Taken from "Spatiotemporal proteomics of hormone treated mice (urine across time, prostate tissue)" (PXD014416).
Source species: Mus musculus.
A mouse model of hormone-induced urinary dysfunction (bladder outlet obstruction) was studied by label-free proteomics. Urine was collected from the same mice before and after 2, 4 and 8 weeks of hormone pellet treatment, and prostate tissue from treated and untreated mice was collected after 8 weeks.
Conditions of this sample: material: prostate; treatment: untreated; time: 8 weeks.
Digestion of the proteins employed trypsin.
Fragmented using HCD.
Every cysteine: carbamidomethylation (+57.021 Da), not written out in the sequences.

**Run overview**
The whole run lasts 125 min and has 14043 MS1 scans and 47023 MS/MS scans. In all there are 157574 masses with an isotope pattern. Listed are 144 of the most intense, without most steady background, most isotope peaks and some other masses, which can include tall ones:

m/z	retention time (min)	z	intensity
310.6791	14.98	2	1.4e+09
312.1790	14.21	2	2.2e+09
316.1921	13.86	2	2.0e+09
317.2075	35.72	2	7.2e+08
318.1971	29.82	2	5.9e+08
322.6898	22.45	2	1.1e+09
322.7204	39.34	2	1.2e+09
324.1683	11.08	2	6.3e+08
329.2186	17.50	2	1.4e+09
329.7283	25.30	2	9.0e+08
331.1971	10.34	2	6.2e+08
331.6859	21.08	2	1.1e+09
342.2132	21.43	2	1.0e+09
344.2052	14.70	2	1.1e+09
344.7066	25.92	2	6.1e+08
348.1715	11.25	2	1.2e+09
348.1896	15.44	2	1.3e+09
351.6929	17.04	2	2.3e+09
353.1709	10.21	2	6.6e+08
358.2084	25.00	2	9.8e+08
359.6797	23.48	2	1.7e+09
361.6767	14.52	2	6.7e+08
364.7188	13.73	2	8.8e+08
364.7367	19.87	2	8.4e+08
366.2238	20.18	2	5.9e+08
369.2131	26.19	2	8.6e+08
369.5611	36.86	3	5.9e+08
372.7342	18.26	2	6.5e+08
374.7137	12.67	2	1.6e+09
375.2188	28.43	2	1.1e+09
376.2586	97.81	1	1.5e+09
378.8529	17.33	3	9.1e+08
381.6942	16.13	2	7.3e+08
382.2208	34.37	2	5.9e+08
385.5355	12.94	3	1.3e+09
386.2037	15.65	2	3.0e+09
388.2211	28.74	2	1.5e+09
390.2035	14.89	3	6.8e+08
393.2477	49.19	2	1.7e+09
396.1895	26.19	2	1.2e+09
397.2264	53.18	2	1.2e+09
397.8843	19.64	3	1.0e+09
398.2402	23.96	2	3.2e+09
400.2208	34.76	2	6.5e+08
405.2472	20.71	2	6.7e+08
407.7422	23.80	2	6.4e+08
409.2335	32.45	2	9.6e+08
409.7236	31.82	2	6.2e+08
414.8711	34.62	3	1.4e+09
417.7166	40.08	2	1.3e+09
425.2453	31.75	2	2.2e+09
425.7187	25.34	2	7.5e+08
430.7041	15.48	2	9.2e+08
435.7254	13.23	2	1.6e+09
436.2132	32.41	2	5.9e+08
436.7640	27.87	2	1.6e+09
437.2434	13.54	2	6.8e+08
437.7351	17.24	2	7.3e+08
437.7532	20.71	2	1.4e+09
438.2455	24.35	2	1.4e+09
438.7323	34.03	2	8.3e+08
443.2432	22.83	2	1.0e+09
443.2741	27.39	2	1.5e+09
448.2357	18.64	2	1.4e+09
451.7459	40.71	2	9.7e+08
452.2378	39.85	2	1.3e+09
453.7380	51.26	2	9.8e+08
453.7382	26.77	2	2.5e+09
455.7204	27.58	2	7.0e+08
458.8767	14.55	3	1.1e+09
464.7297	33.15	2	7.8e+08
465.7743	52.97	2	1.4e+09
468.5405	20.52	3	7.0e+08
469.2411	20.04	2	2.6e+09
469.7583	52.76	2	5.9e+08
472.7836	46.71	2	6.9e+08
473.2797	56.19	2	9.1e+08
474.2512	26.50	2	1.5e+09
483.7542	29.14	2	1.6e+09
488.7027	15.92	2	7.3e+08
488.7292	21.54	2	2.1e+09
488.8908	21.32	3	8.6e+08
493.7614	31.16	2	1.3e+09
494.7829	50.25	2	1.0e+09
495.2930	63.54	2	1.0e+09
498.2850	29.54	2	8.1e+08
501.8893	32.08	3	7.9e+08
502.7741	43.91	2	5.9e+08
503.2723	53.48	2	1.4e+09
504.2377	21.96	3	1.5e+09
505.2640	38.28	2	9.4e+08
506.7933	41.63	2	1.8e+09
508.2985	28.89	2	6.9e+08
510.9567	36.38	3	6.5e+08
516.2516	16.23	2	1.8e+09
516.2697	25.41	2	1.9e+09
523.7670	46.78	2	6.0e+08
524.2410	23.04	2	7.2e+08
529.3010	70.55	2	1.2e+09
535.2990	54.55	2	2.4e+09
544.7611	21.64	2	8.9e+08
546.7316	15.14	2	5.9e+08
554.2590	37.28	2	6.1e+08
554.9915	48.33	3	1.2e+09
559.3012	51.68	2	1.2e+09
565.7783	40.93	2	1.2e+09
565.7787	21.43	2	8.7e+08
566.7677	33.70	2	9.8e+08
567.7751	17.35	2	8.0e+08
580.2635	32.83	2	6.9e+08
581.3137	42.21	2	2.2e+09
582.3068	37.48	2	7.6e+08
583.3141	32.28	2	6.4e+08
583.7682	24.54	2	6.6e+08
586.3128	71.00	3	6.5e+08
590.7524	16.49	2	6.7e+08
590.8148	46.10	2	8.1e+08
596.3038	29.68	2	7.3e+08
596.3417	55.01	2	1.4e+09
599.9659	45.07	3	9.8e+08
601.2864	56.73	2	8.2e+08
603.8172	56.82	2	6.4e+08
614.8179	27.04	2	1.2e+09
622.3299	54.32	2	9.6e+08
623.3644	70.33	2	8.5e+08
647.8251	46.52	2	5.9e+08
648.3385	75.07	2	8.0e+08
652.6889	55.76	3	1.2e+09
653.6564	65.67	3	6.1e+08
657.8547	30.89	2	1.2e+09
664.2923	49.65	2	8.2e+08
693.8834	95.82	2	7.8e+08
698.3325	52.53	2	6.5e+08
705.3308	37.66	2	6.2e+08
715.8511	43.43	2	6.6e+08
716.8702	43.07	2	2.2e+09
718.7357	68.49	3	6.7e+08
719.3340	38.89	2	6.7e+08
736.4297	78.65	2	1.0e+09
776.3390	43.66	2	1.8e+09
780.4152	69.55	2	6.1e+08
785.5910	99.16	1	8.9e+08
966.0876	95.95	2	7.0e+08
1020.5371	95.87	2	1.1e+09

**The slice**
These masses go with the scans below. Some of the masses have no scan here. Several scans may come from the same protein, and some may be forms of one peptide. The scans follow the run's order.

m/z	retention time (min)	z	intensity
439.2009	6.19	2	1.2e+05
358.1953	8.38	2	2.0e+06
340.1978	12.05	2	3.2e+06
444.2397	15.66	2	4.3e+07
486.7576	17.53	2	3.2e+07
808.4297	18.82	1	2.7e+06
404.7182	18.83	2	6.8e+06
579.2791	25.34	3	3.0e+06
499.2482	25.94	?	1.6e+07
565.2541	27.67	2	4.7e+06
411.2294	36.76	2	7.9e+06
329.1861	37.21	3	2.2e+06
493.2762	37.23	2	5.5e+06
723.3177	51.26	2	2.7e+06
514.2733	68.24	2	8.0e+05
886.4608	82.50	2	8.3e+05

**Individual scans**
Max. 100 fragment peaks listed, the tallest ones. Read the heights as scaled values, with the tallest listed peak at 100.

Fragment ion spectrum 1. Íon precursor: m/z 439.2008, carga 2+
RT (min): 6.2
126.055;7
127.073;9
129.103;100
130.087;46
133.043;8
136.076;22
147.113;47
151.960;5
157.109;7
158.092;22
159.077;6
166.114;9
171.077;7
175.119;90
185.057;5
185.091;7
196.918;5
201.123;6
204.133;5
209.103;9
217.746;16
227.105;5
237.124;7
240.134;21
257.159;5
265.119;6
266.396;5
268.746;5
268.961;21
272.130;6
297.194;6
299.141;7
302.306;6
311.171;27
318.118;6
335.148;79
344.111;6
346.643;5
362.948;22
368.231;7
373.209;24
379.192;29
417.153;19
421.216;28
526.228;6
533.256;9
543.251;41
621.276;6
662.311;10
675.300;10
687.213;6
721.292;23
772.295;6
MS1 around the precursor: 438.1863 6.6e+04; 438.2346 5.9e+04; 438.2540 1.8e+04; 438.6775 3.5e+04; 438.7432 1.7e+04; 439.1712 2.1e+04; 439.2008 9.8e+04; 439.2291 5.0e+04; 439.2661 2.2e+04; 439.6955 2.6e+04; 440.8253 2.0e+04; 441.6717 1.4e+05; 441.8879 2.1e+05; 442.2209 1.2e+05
Peptide matches: {"RPSSDCR": "likely, 70%", "none of these": "long shot, 30%"}
From: Sushi domain-containing protein 2 (Susd2, Q9DBX3), if the peptide is right
Ions assigned: 175.119 -> y1+; 335.148 -> y2+; 721.292 -> y6+; 543.251 -> b5+; 272.130 -> b5++; 157.109 -> y1-H2O+; 158.092 -> y1-NH3+; 318.118 -> y2-NH3+; 526.228 -> b5-NH3+; 133.043 -> C(cam) immonium

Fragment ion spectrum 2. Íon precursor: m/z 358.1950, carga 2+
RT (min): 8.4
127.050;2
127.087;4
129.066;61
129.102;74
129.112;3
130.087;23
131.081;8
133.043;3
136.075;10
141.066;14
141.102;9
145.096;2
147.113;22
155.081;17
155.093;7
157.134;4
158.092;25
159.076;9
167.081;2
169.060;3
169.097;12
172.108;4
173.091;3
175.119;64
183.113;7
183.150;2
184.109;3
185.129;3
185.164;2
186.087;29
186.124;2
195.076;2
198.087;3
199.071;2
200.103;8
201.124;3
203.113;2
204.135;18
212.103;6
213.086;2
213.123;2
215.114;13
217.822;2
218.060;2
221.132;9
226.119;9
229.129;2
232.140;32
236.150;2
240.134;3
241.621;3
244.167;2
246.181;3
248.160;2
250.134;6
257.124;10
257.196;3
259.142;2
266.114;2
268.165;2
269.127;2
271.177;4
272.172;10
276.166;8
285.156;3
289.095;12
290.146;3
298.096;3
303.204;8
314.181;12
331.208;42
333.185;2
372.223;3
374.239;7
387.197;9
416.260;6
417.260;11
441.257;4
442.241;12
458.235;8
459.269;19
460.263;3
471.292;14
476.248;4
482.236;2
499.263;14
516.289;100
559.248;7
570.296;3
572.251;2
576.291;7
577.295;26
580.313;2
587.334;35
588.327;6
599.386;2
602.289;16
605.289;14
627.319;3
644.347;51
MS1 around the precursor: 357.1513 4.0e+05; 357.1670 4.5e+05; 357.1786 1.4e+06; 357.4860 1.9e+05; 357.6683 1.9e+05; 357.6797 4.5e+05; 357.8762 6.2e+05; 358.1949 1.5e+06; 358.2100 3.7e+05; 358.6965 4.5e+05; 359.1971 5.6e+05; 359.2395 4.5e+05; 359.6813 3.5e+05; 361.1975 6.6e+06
Peptide matches: {"AGAGQVGR": "near certain, 99%"}
From: DDRGK domain-containing protein 1 (Ddrgk1, Q80WW9)
Ions assigned: 175.119 -> y1+; 232.140 -> y2+; 331.208 -> y3+; 459.269 -> y4+; 516.289 -> y5+; 644.347 -> y7+; 129.066 -> b2+; 200.103 -> b3+; 257.124 -> b4+; 158.092 -> y1-NH3+; 215.114 -> y2-NH3+; 314.181 -> y3-NH3+; 441.257 -> y4-H2O+; 442.241 -> y4-NH3+; 499.263 -> y5-NH3+; 250.134 -> y5-NH3++; 570.296 -> y6-NH3+; 627.319 -> y7-NH3+; 172.108 -> a3+; 229.129 -> a4+; 186.087 -> int. GQ; 285.156 -> int. GQV; 129.112 -> R immonium

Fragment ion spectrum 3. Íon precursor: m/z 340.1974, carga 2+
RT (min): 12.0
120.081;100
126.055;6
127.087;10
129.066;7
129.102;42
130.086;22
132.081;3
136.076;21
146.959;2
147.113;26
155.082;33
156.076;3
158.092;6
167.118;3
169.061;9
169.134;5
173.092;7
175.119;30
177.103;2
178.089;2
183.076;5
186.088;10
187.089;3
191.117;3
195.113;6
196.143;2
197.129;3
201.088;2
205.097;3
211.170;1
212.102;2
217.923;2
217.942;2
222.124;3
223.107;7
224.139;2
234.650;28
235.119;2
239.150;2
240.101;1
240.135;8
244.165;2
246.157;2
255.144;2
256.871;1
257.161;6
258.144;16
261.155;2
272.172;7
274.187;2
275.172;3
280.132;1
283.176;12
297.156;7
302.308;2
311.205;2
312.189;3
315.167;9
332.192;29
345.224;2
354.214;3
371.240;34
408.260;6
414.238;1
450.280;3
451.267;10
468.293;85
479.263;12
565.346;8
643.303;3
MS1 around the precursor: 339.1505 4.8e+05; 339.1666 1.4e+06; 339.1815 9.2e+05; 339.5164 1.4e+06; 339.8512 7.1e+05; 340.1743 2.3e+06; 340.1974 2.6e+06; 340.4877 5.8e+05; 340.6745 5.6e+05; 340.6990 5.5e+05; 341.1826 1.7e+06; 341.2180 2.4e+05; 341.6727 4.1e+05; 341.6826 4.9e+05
Peptide matches: {"GGPPPVR": "very likely, 95%"}
From: Amine oxidase [copper-containing] 3 (Aoc3, O70423) (or a close relative)
Ions assigned: 175.119 -> y1+; 274.187 -> y2+; 371.240 -> y3+; 468.293 -> y4+; 234.650 -> y4++; 565.346 -> y5+; 283.176 -> y5++; 212.102 -> b3+; 158.092 -> y1-NH3+; 257.161 -> y2-NH3+; 354.214 -> y3-NH3+; 450.280 -> y4-H2O+; 451.267 -> y4-NH3+

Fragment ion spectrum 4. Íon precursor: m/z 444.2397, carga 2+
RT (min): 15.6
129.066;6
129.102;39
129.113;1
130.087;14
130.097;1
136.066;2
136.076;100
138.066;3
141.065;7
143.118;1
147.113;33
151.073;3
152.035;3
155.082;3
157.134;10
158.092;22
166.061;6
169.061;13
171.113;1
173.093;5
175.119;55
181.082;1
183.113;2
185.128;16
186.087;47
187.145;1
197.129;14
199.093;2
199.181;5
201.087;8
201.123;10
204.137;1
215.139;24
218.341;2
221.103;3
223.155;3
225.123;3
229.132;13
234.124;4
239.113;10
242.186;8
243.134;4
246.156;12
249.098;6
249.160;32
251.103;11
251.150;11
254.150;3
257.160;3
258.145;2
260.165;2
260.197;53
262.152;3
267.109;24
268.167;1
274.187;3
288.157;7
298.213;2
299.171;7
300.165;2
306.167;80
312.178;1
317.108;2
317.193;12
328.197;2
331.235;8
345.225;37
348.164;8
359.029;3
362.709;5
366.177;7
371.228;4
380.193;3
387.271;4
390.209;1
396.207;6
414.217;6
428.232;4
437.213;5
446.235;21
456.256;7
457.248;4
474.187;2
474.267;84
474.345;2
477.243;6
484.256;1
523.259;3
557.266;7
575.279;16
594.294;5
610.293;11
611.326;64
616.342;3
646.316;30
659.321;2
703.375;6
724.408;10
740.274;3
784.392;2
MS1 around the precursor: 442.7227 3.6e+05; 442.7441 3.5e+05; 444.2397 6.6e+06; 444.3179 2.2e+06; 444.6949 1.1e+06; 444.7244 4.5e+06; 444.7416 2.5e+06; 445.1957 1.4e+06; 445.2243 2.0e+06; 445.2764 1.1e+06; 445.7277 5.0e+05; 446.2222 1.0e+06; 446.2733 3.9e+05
Peptide matches: {"QWVEGLR": "likely, 80%", "none of these": "long shot, 20%"}
From: 1-phosphatidylinositol 4,5-bisphosphate phosphodiesterase (Plcb4, Q91UZ1), if the peptide is right
Ions assigned: 175.119 -> y1+; 345.225 -> y3+; 474.267 -> y4+; 414.217 -> b3+; 158.092 -> y1-NH3+; 328.197 -> y3-NH3+; 456.256 -> y4-H2O+; 457.248 -> y4-NH3+; 396.207 -> b3-H2O+; 129.113 -> R immonium

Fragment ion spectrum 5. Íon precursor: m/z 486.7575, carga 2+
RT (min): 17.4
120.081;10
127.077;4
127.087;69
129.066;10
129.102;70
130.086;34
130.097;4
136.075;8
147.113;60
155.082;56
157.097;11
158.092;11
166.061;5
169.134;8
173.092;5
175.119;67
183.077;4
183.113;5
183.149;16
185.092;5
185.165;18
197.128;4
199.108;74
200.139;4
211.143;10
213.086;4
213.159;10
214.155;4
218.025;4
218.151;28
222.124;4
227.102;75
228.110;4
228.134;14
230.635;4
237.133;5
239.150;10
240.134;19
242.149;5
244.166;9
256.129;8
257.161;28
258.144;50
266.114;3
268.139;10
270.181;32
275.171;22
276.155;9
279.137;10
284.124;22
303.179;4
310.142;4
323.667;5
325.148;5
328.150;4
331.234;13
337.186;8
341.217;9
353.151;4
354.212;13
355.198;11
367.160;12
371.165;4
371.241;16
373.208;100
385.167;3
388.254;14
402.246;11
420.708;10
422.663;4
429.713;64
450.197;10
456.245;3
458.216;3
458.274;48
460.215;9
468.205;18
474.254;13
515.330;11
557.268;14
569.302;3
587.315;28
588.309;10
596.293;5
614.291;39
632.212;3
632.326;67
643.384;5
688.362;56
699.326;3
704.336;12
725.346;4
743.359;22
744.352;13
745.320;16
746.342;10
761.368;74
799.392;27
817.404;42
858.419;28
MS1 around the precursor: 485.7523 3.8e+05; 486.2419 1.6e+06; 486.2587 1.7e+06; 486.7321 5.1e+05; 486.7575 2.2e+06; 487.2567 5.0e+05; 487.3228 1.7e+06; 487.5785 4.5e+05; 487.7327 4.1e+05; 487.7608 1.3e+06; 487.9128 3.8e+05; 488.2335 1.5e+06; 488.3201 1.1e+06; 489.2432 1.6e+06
Peptide matches: unassigned

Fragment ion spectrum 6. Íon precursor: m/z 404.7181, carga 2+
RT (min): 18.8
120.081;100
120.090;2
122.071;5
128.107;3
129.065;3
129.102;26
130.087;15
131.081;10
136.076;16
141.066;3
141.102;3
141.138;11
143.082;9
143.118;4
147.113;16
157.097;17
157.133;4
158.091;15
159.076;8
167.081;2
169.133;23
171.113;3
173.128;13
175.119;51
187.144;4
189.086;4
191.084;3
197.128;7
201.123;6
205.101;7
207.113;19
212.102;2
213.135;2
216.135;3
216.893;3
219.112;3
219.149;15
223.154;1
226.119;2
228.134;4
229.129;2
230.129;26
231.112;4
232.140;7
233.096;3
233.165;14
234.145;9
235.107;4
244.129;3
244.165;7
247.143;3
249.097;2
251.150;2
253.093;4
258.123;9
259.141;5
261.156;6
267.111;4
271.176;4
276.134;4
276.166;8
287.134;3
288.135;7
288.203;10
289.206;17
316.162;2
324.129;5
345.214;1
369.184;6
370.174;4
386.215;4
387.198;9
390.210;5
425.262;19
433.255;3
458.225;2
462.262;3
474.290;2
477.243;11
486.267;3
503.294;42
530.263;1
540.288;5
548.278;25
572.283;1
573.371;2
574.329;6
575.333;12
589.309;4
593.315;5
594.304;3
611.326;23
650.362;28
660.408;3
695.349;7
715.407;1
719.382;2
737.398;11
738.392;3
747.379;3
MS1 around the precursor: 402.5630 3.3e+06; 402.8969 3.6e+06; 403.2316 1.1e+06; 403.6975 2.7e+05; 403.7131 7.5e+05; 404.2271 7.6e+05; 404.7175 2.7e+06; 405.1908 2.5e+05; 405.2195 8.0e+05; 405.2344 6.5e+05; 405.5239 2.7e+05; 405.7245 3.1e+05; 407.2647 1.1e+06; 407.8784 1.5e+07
Peptide matches: {"ASFVQTR": "very likely, 85%", "none of these": "long shot, 15%"}
From: Phosphatidylinositol-3-phosphatase SAC1 (Sacm1l, Q9EP69)
Ions assigned: 175.119 -> y1+; 276.166 -> y2+; 503.294 -> y4+; 650.362 -> y5+; 737.398 -> y6+; 159.076 -> b2+; 158.091 -> y1-NH3+; 259.141 -> y2-NH3+; 386.215 -> y3-H2O+; 486.267 -> y4-NH3+; 719.382 -> y6-H2O+; 141.066 -> b2-H2O+; 288.135 -> b3-H2O+; 387.198 -> b4-H2O+; 131.081 -> a2+; 120.081 -> F immonium

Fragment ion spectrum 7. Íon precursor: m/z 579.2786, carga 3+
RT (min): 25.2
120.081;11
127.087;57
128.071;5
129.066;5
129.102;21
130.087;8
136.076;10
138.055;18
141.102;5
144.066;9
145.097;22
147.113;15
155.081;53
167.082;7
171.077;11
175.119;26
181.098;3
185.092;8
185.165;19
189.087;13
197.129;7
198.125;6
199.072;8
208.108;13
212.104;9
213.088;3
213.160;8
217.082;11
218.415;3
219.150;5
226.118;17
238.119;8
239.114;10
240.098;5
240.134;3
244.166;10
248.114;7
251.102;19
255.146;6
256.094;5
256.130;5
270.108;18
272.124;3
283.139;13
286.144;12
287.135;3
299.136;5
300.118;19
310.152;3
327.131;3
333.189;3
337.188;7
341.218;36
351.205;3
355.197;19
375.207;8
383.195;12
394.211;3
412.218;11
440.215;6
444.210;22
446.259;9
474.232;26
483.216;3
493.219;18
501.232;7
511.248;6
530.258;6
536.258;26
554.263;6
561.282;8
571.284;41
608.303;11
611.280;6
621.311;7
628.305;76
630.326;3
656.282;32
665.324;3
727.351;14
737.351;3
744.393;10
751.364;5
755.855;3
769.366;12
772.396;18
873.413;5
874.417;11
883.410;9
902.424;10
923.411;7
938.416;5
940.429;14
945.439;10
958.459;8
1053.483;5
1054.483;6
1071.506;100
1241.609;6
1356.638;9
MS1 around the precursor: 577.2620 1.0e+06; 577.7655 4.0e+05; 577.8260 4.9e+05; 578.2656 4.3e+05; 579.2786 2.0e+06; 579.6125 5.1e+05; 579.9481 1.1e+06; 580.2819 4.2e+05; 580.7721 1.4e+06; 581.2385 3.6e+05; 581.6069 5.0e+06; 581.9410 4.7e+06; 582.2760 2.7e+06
Peptide matches: {"QNKAEGLGM(ox)VTEEGTR": "likely, 70%", "none of these": "long shot, 30%"}
From: Ryanodine receptor 3 (Ryr3, A0A140LJF7), if the peptide is right
Ions assigned: 175.119 -> y1+; 333.189 -> y3+; 938.416 -> y8+; 571.284 -> b5+; 286.144 -> b5++; 628.305 -> b6+; 945.439 -> b9+; 287.135 -> y5-H2O++; 554.263 -> b5-NH3+; 611.280 -> b6-NH3+

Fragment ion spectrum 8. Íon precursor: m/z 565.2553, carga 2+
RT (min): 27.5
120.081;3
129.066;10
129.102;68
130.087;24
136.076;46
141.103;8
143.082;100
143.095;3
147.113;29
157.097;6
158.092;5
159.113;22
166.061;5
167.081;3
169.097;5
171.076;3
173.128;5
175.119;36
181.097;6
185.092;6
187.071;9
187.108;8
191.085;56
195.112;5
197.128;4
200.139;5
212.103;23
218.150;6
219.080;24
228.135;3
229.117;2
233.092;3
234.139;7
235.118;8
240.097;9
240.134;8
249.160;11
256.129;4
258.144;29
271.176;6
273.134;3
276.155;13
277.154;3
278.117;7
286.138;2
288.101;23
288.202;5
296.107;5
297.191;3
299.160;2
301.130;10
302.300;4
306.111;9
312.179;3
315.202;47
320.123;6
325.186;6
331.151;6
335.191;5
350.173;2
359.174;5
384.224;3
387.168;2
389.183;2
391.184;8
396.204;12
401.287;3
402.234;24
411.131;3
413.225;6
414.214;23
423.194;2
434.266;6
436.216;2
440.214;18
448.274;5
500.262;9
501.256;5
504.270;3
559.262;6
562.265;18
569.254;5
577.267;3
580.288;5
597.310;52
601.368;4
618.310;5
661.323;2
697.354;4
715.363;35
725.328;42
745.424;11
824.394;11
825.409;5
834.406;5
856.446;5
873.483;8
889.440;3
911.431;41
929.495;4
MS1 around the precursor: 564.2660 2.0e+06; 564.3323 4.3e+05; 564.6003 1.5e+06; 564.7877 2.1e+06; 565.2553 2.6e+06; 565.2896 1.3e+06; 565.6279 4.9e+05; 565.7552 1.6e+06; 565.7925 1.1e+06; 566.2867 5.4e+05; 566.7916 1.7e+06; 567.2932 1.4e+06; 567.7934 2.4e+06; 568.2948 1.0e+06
Peptide matches: {"SMSVYCSPAK": "near certain, 99%"}
From: Sarcoplasmic/endoplasmic reticulum calcium ATPase 1 (Atp2a1, Q8R429)
Ions assigned: 147.113 -> y1+; 218.150 -> y2+; 315.202 -> y3+; 402.234 -> y4+; 562.265 -> y5+; 725.328 -> y6+; 824.394 -> y7+; 911.431 -> y8+; 219.080 -> b2+; 306.111 -> b3+; 129.102 -> y1-H2O+; 130.087 -> y1-NH3+; 200.139 -> y2-H2O+; 297.191 -> y3-H2O+; 384.224 -> y4-H2O+; 288.101 -> b3-H2O+; 387.168 -> b4-H2O+; 191.085 -> a2+; 278.117 -> a3+; 256.129 -> int. SPA; 350.173 -> int. SVY; 411.131 -> int. YCS; 136.076 -> Y immonium

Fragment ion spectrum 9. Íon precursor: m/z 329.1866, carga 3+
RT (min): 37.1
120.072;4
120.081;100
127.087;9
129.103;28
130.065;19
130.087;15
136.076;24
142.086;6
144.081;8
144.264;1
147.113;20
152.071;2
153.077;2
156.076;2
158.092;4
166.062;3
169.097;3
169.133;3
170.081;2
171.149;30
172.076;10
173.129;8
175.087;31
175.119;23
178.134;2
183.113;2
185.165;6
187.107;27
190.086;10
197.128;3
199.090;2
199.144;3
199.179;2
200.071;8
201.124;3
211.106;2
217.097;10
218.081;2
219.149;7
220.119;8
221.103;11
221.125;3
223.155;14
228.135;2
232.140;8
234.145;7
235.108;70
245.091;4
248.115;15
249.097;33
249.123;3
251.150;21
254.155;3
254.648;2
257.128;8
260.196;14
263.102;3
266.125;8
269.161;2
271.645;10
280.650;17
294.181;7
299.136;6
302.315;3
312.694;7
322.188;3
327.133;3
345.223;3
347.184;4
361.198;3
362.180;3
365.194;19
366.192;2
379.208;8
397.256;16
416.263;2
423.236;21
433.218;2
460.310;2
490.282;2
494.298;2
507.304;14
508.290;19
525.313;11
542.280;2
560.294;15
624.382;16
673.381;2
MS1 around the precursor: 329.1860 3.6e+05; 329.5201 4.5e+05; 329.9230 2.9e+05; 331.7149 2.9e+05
Peptide matches: {"DFVVQHLK": "near certain, 99%"}
From: Sushi domain-containing protein 2 (Susd2, Q9DBX3)
Ions assigned: 147.113 -> y1+; 260.196 -> y2+; 397.256 -> y3+; 525.313 -> y4+; 624.382 -> y5+; 312.694 -> y5++; 263.102 -> b2+; 129.103 -> y1-H2O+; 130.087 -> y1-NH3+; 507.304 -> y4-H2O+; 508.290 -> y4-NH3+; 254.648 -> y4-NH3++; 245.091 -> b2-H2O+; 235.108 -> a2+; 365.194 -> int. VQH; 379.208 -> int. QHL; 120.081 -> F immonium

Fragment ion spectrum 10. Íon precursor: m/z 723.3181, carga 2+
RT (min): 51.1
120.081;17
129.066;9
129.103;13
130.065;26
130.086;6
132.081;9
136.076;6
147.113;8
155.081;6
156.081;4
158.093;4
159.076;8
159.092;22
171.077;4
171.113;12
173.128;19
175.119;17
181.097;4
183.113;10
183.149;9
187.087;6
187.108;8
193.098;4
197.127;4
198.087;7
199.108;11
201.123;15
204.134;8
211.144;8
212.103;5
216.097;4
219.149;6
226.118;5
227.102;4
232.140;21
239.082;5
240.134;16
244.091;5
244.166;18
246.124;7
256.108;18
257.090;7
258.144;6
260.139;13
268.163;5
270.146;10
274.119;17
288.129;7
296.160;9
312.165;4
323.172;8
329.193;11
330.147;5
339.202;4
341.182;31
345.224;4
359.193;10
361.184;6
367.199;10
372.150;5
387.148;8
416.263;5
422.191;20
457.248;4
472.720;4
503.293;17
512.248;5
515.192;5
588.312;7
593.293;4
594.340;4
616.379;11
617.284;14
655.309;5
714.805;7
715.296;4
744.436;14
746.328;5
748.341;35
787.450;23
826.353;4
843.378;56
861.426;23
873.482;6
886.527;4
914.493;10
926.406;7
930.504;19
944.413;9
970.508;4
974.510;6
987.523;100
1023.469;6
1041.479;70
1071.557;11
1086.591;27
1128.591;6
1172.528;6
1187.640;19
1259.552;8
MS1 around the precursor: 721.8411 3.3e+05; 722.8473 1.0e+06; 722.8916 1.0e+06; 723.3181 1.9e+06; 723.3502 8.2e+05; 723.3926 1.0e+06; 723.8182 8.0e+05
Peptide matches: {"WSMPTPECQPGR": "near certain, 99%"}
From: Sushi domain-containing protein 2 (Susd2, Q9DBX3)
Ions assigned: 175.119 -> y1+; 232.140 -> y2+; 329.193 -> y3+; 457.248 -> y4+; 617.284 -> y5+; 746.328 -> y6+; 843.378 -> y7+; 422.191 -> y7++; 472.720 -> y8++; 1041.479 -> y9+; 1172.528 -> y10+; 1259.552 -> y11+; 274.119 -> b2+; 158.093 -> y1-NH3+; 312.165 -> y3-NH3+; 826.353 -> y7-NH3+; 926.406 -> y8-H2O+; 1023.469 -> y9-H2O+; 256.108 -> b2-H2O+; 387.148 -> b3-H2O+; 246.124 -> a2+; 714.805 -> p-NH3++; 296.160 -> int. PTP; 330.147 -> int. MPT; 515.192 -> int. PECQ; 159.092 -> W immonium
Probably mixed in: ASVTVGGEQISAIGR [z=2] - 159.076 -> b2+; 258.144 -> b3+; 345.224 -> y3+; 359.193 -> b4+; 416.263 -> y4+; 503.293 -> y5+; 616.379 -> y6+; 744.436 -> y7+; 873.482 -> y8+; 930.504 -> y9+; 987.523 -> y10+; 1086.591 -> y11+; 1187.640 -> y12+

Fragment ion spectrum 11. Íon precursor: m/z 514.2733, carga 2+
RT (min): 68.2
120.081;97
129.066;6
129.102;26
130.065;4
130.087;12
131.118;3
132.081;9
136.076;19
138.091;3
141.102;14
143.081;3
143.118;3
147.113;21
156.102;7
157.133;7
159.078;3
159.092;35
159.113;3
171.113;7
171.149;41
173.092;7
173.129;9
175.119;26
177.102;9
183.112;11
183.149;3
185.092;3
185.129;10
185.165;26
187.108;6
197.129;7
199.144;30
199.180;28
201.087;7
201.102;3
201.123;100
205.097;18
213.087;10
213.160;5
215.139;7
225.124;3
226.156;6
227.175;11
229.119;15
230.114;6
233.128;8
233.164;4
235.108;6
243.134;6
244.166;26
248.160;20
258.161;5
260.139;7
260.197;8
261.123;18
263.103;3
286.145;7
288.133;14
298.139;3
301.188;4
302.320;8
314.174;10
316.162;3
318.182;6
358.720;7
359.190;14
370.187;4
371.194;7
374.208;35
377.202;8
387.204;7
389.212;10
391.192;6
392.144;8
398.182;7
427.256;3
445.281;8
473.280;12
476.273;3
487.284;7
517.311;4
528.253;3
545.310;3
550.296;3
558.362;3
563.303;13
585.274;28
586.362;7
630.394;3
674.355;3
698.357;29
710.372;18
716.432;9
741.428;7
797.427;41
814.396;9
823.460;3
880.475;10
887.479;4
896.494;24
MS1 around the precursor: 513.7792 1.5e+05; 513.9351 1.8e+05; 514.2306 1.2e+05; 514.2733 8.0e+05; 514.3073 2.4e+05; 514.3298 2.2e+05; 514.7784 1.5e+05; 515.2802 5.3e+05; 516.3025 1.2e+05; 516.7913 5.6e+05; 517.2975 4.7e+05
Peptide matches: {"FGLFSVETK": "very likely, 90%"}
From: Phosphatidylinositol 4-kinase alpha (Pi4ka, E9Q3L2)
Ions assigned: 147.113 -> y1+; 248.160 -> y2+; 377.202 -> y3+; 476.273 -> y4+; 563.303 -> y5+; 710.372 -> y6+; 823.460 -> y7+; 880.475 -> y8+; 205.097 -> b2+; 318.182 -> b3+; 129.102 -> y1-H2O+; 130.087 -> y1-NH3+; 359.190 -> y3-H2O+; 177.102 -> a2+; 120.081 -> F immonium
Probably mixed in: DLGATWVVLGHSER [z=3] - 175.119 -> y1+; 229.119 -> b2+; 391.192 -> y3+; 528.253 -> y4+; 585.274 -> y5+; 698.357 -> y6+; 797.427 -> y7+; 896.494 -> y8+

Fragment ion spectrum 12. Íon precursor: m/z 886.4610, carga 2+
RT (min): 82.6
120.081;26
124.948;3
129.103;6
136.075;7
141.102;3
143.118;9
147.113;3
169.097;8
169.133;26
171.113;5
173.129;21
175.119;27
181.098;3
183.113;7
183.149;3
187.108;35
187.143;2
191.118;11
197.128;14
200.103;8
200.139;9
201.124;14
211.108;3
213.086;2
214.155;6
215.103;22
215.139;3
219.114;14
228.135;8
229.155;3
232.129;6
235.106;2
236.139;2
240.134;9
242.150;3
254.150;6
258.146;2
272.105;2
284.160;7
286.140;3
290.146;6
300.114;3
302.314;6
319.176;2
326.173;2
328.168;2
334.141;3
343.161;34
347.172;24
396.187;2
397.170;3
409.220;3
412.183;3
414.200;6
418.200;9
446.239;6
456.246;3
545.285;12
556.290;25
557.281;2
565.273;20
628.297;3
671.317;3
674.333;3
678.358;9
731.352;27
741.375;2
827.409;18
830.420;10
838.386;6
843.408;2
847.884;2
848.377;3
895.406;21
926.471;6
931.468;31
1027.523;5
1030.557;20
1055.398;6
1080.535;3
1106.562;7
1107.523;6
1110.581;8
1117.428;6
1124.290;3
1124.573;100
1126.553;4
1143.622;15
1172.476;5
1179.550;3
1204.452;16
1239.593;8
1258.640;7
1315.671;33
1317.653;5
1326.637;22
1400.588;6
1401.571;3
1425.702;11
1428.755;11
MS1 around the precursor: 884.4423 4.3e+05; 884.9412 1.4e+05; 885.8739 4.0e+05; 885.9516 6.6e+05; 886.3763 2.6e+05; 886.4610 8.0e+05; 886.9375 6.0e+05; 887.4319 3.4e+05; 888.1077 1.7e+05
Peptide matches: {"VQDLEAAQALAQSDRR selected as M+1": "likely, 80%", "none of these": "long shot, 20%"}
From: Unconventional myosin-Vb (Myo5b, P21271), if the peptide is right
Ions assigned: 175.119 -> y1+; 1315.671 -> y12+; 1428.755 -> y13+; 228.135 -> b2+; 343.161 -> b3+; 456.246 -> b4+; 1110.581 -> b11+; 1027.523 -> y9-NH3+; 211.108 -> b2-NH3+; 838.386 -> b8-NH3+; 200.139 -> a2+

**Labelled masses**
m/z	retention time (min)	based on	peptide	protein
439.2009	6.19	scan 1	RPSSDCR (uncertain)	Susd2, if the peptide is right
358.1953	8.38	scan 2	AGAGQVGR	Ddrgk1
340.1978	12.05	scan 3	GGPPPVR	Aoc3 (or a close relative)
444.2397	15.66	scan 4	QWVEGLR (uncertain)	Plcb4, if the peptide is right
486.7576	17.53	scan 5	not assigned	-
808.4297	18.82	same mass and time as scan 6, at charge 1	ASFVQTR	Sacm1l
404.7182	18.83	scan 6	ASFVQTR	Sacm1l
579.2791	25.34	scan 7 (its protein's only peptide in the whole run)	QNKAEGLGM(ox)VTEEGTR (uncertain)	Ryr3, if the peptide is right (rests on one peptide)
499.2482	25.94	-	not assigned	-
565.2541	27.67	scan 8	SMSVYCSPAK	Atp2a1
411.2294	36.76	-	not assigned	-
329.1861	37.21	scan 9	DFVVQHLK	Susd2
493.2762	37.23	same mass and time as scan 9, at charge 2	DFVVQHLK	Susd2
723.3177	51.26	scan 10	WSMPTPECQPGR	Susd2
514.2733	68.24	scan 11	FGLFSVETK	Pi4ka
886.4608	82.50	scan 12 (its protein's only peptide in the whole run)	VQDLEAAQALAQSDRR selected as M+1 (uncertain)	Myo5b, if the peptide is right (rests on one peptide)

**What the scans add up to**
- Scans 9 and 10: 2 peptides of Sushi domain-containing protein 2 (Susd2, Q9DBX3). These scans cover residues 75-82 and 768-779 of its 820 residues. Scan 1 may belong here too.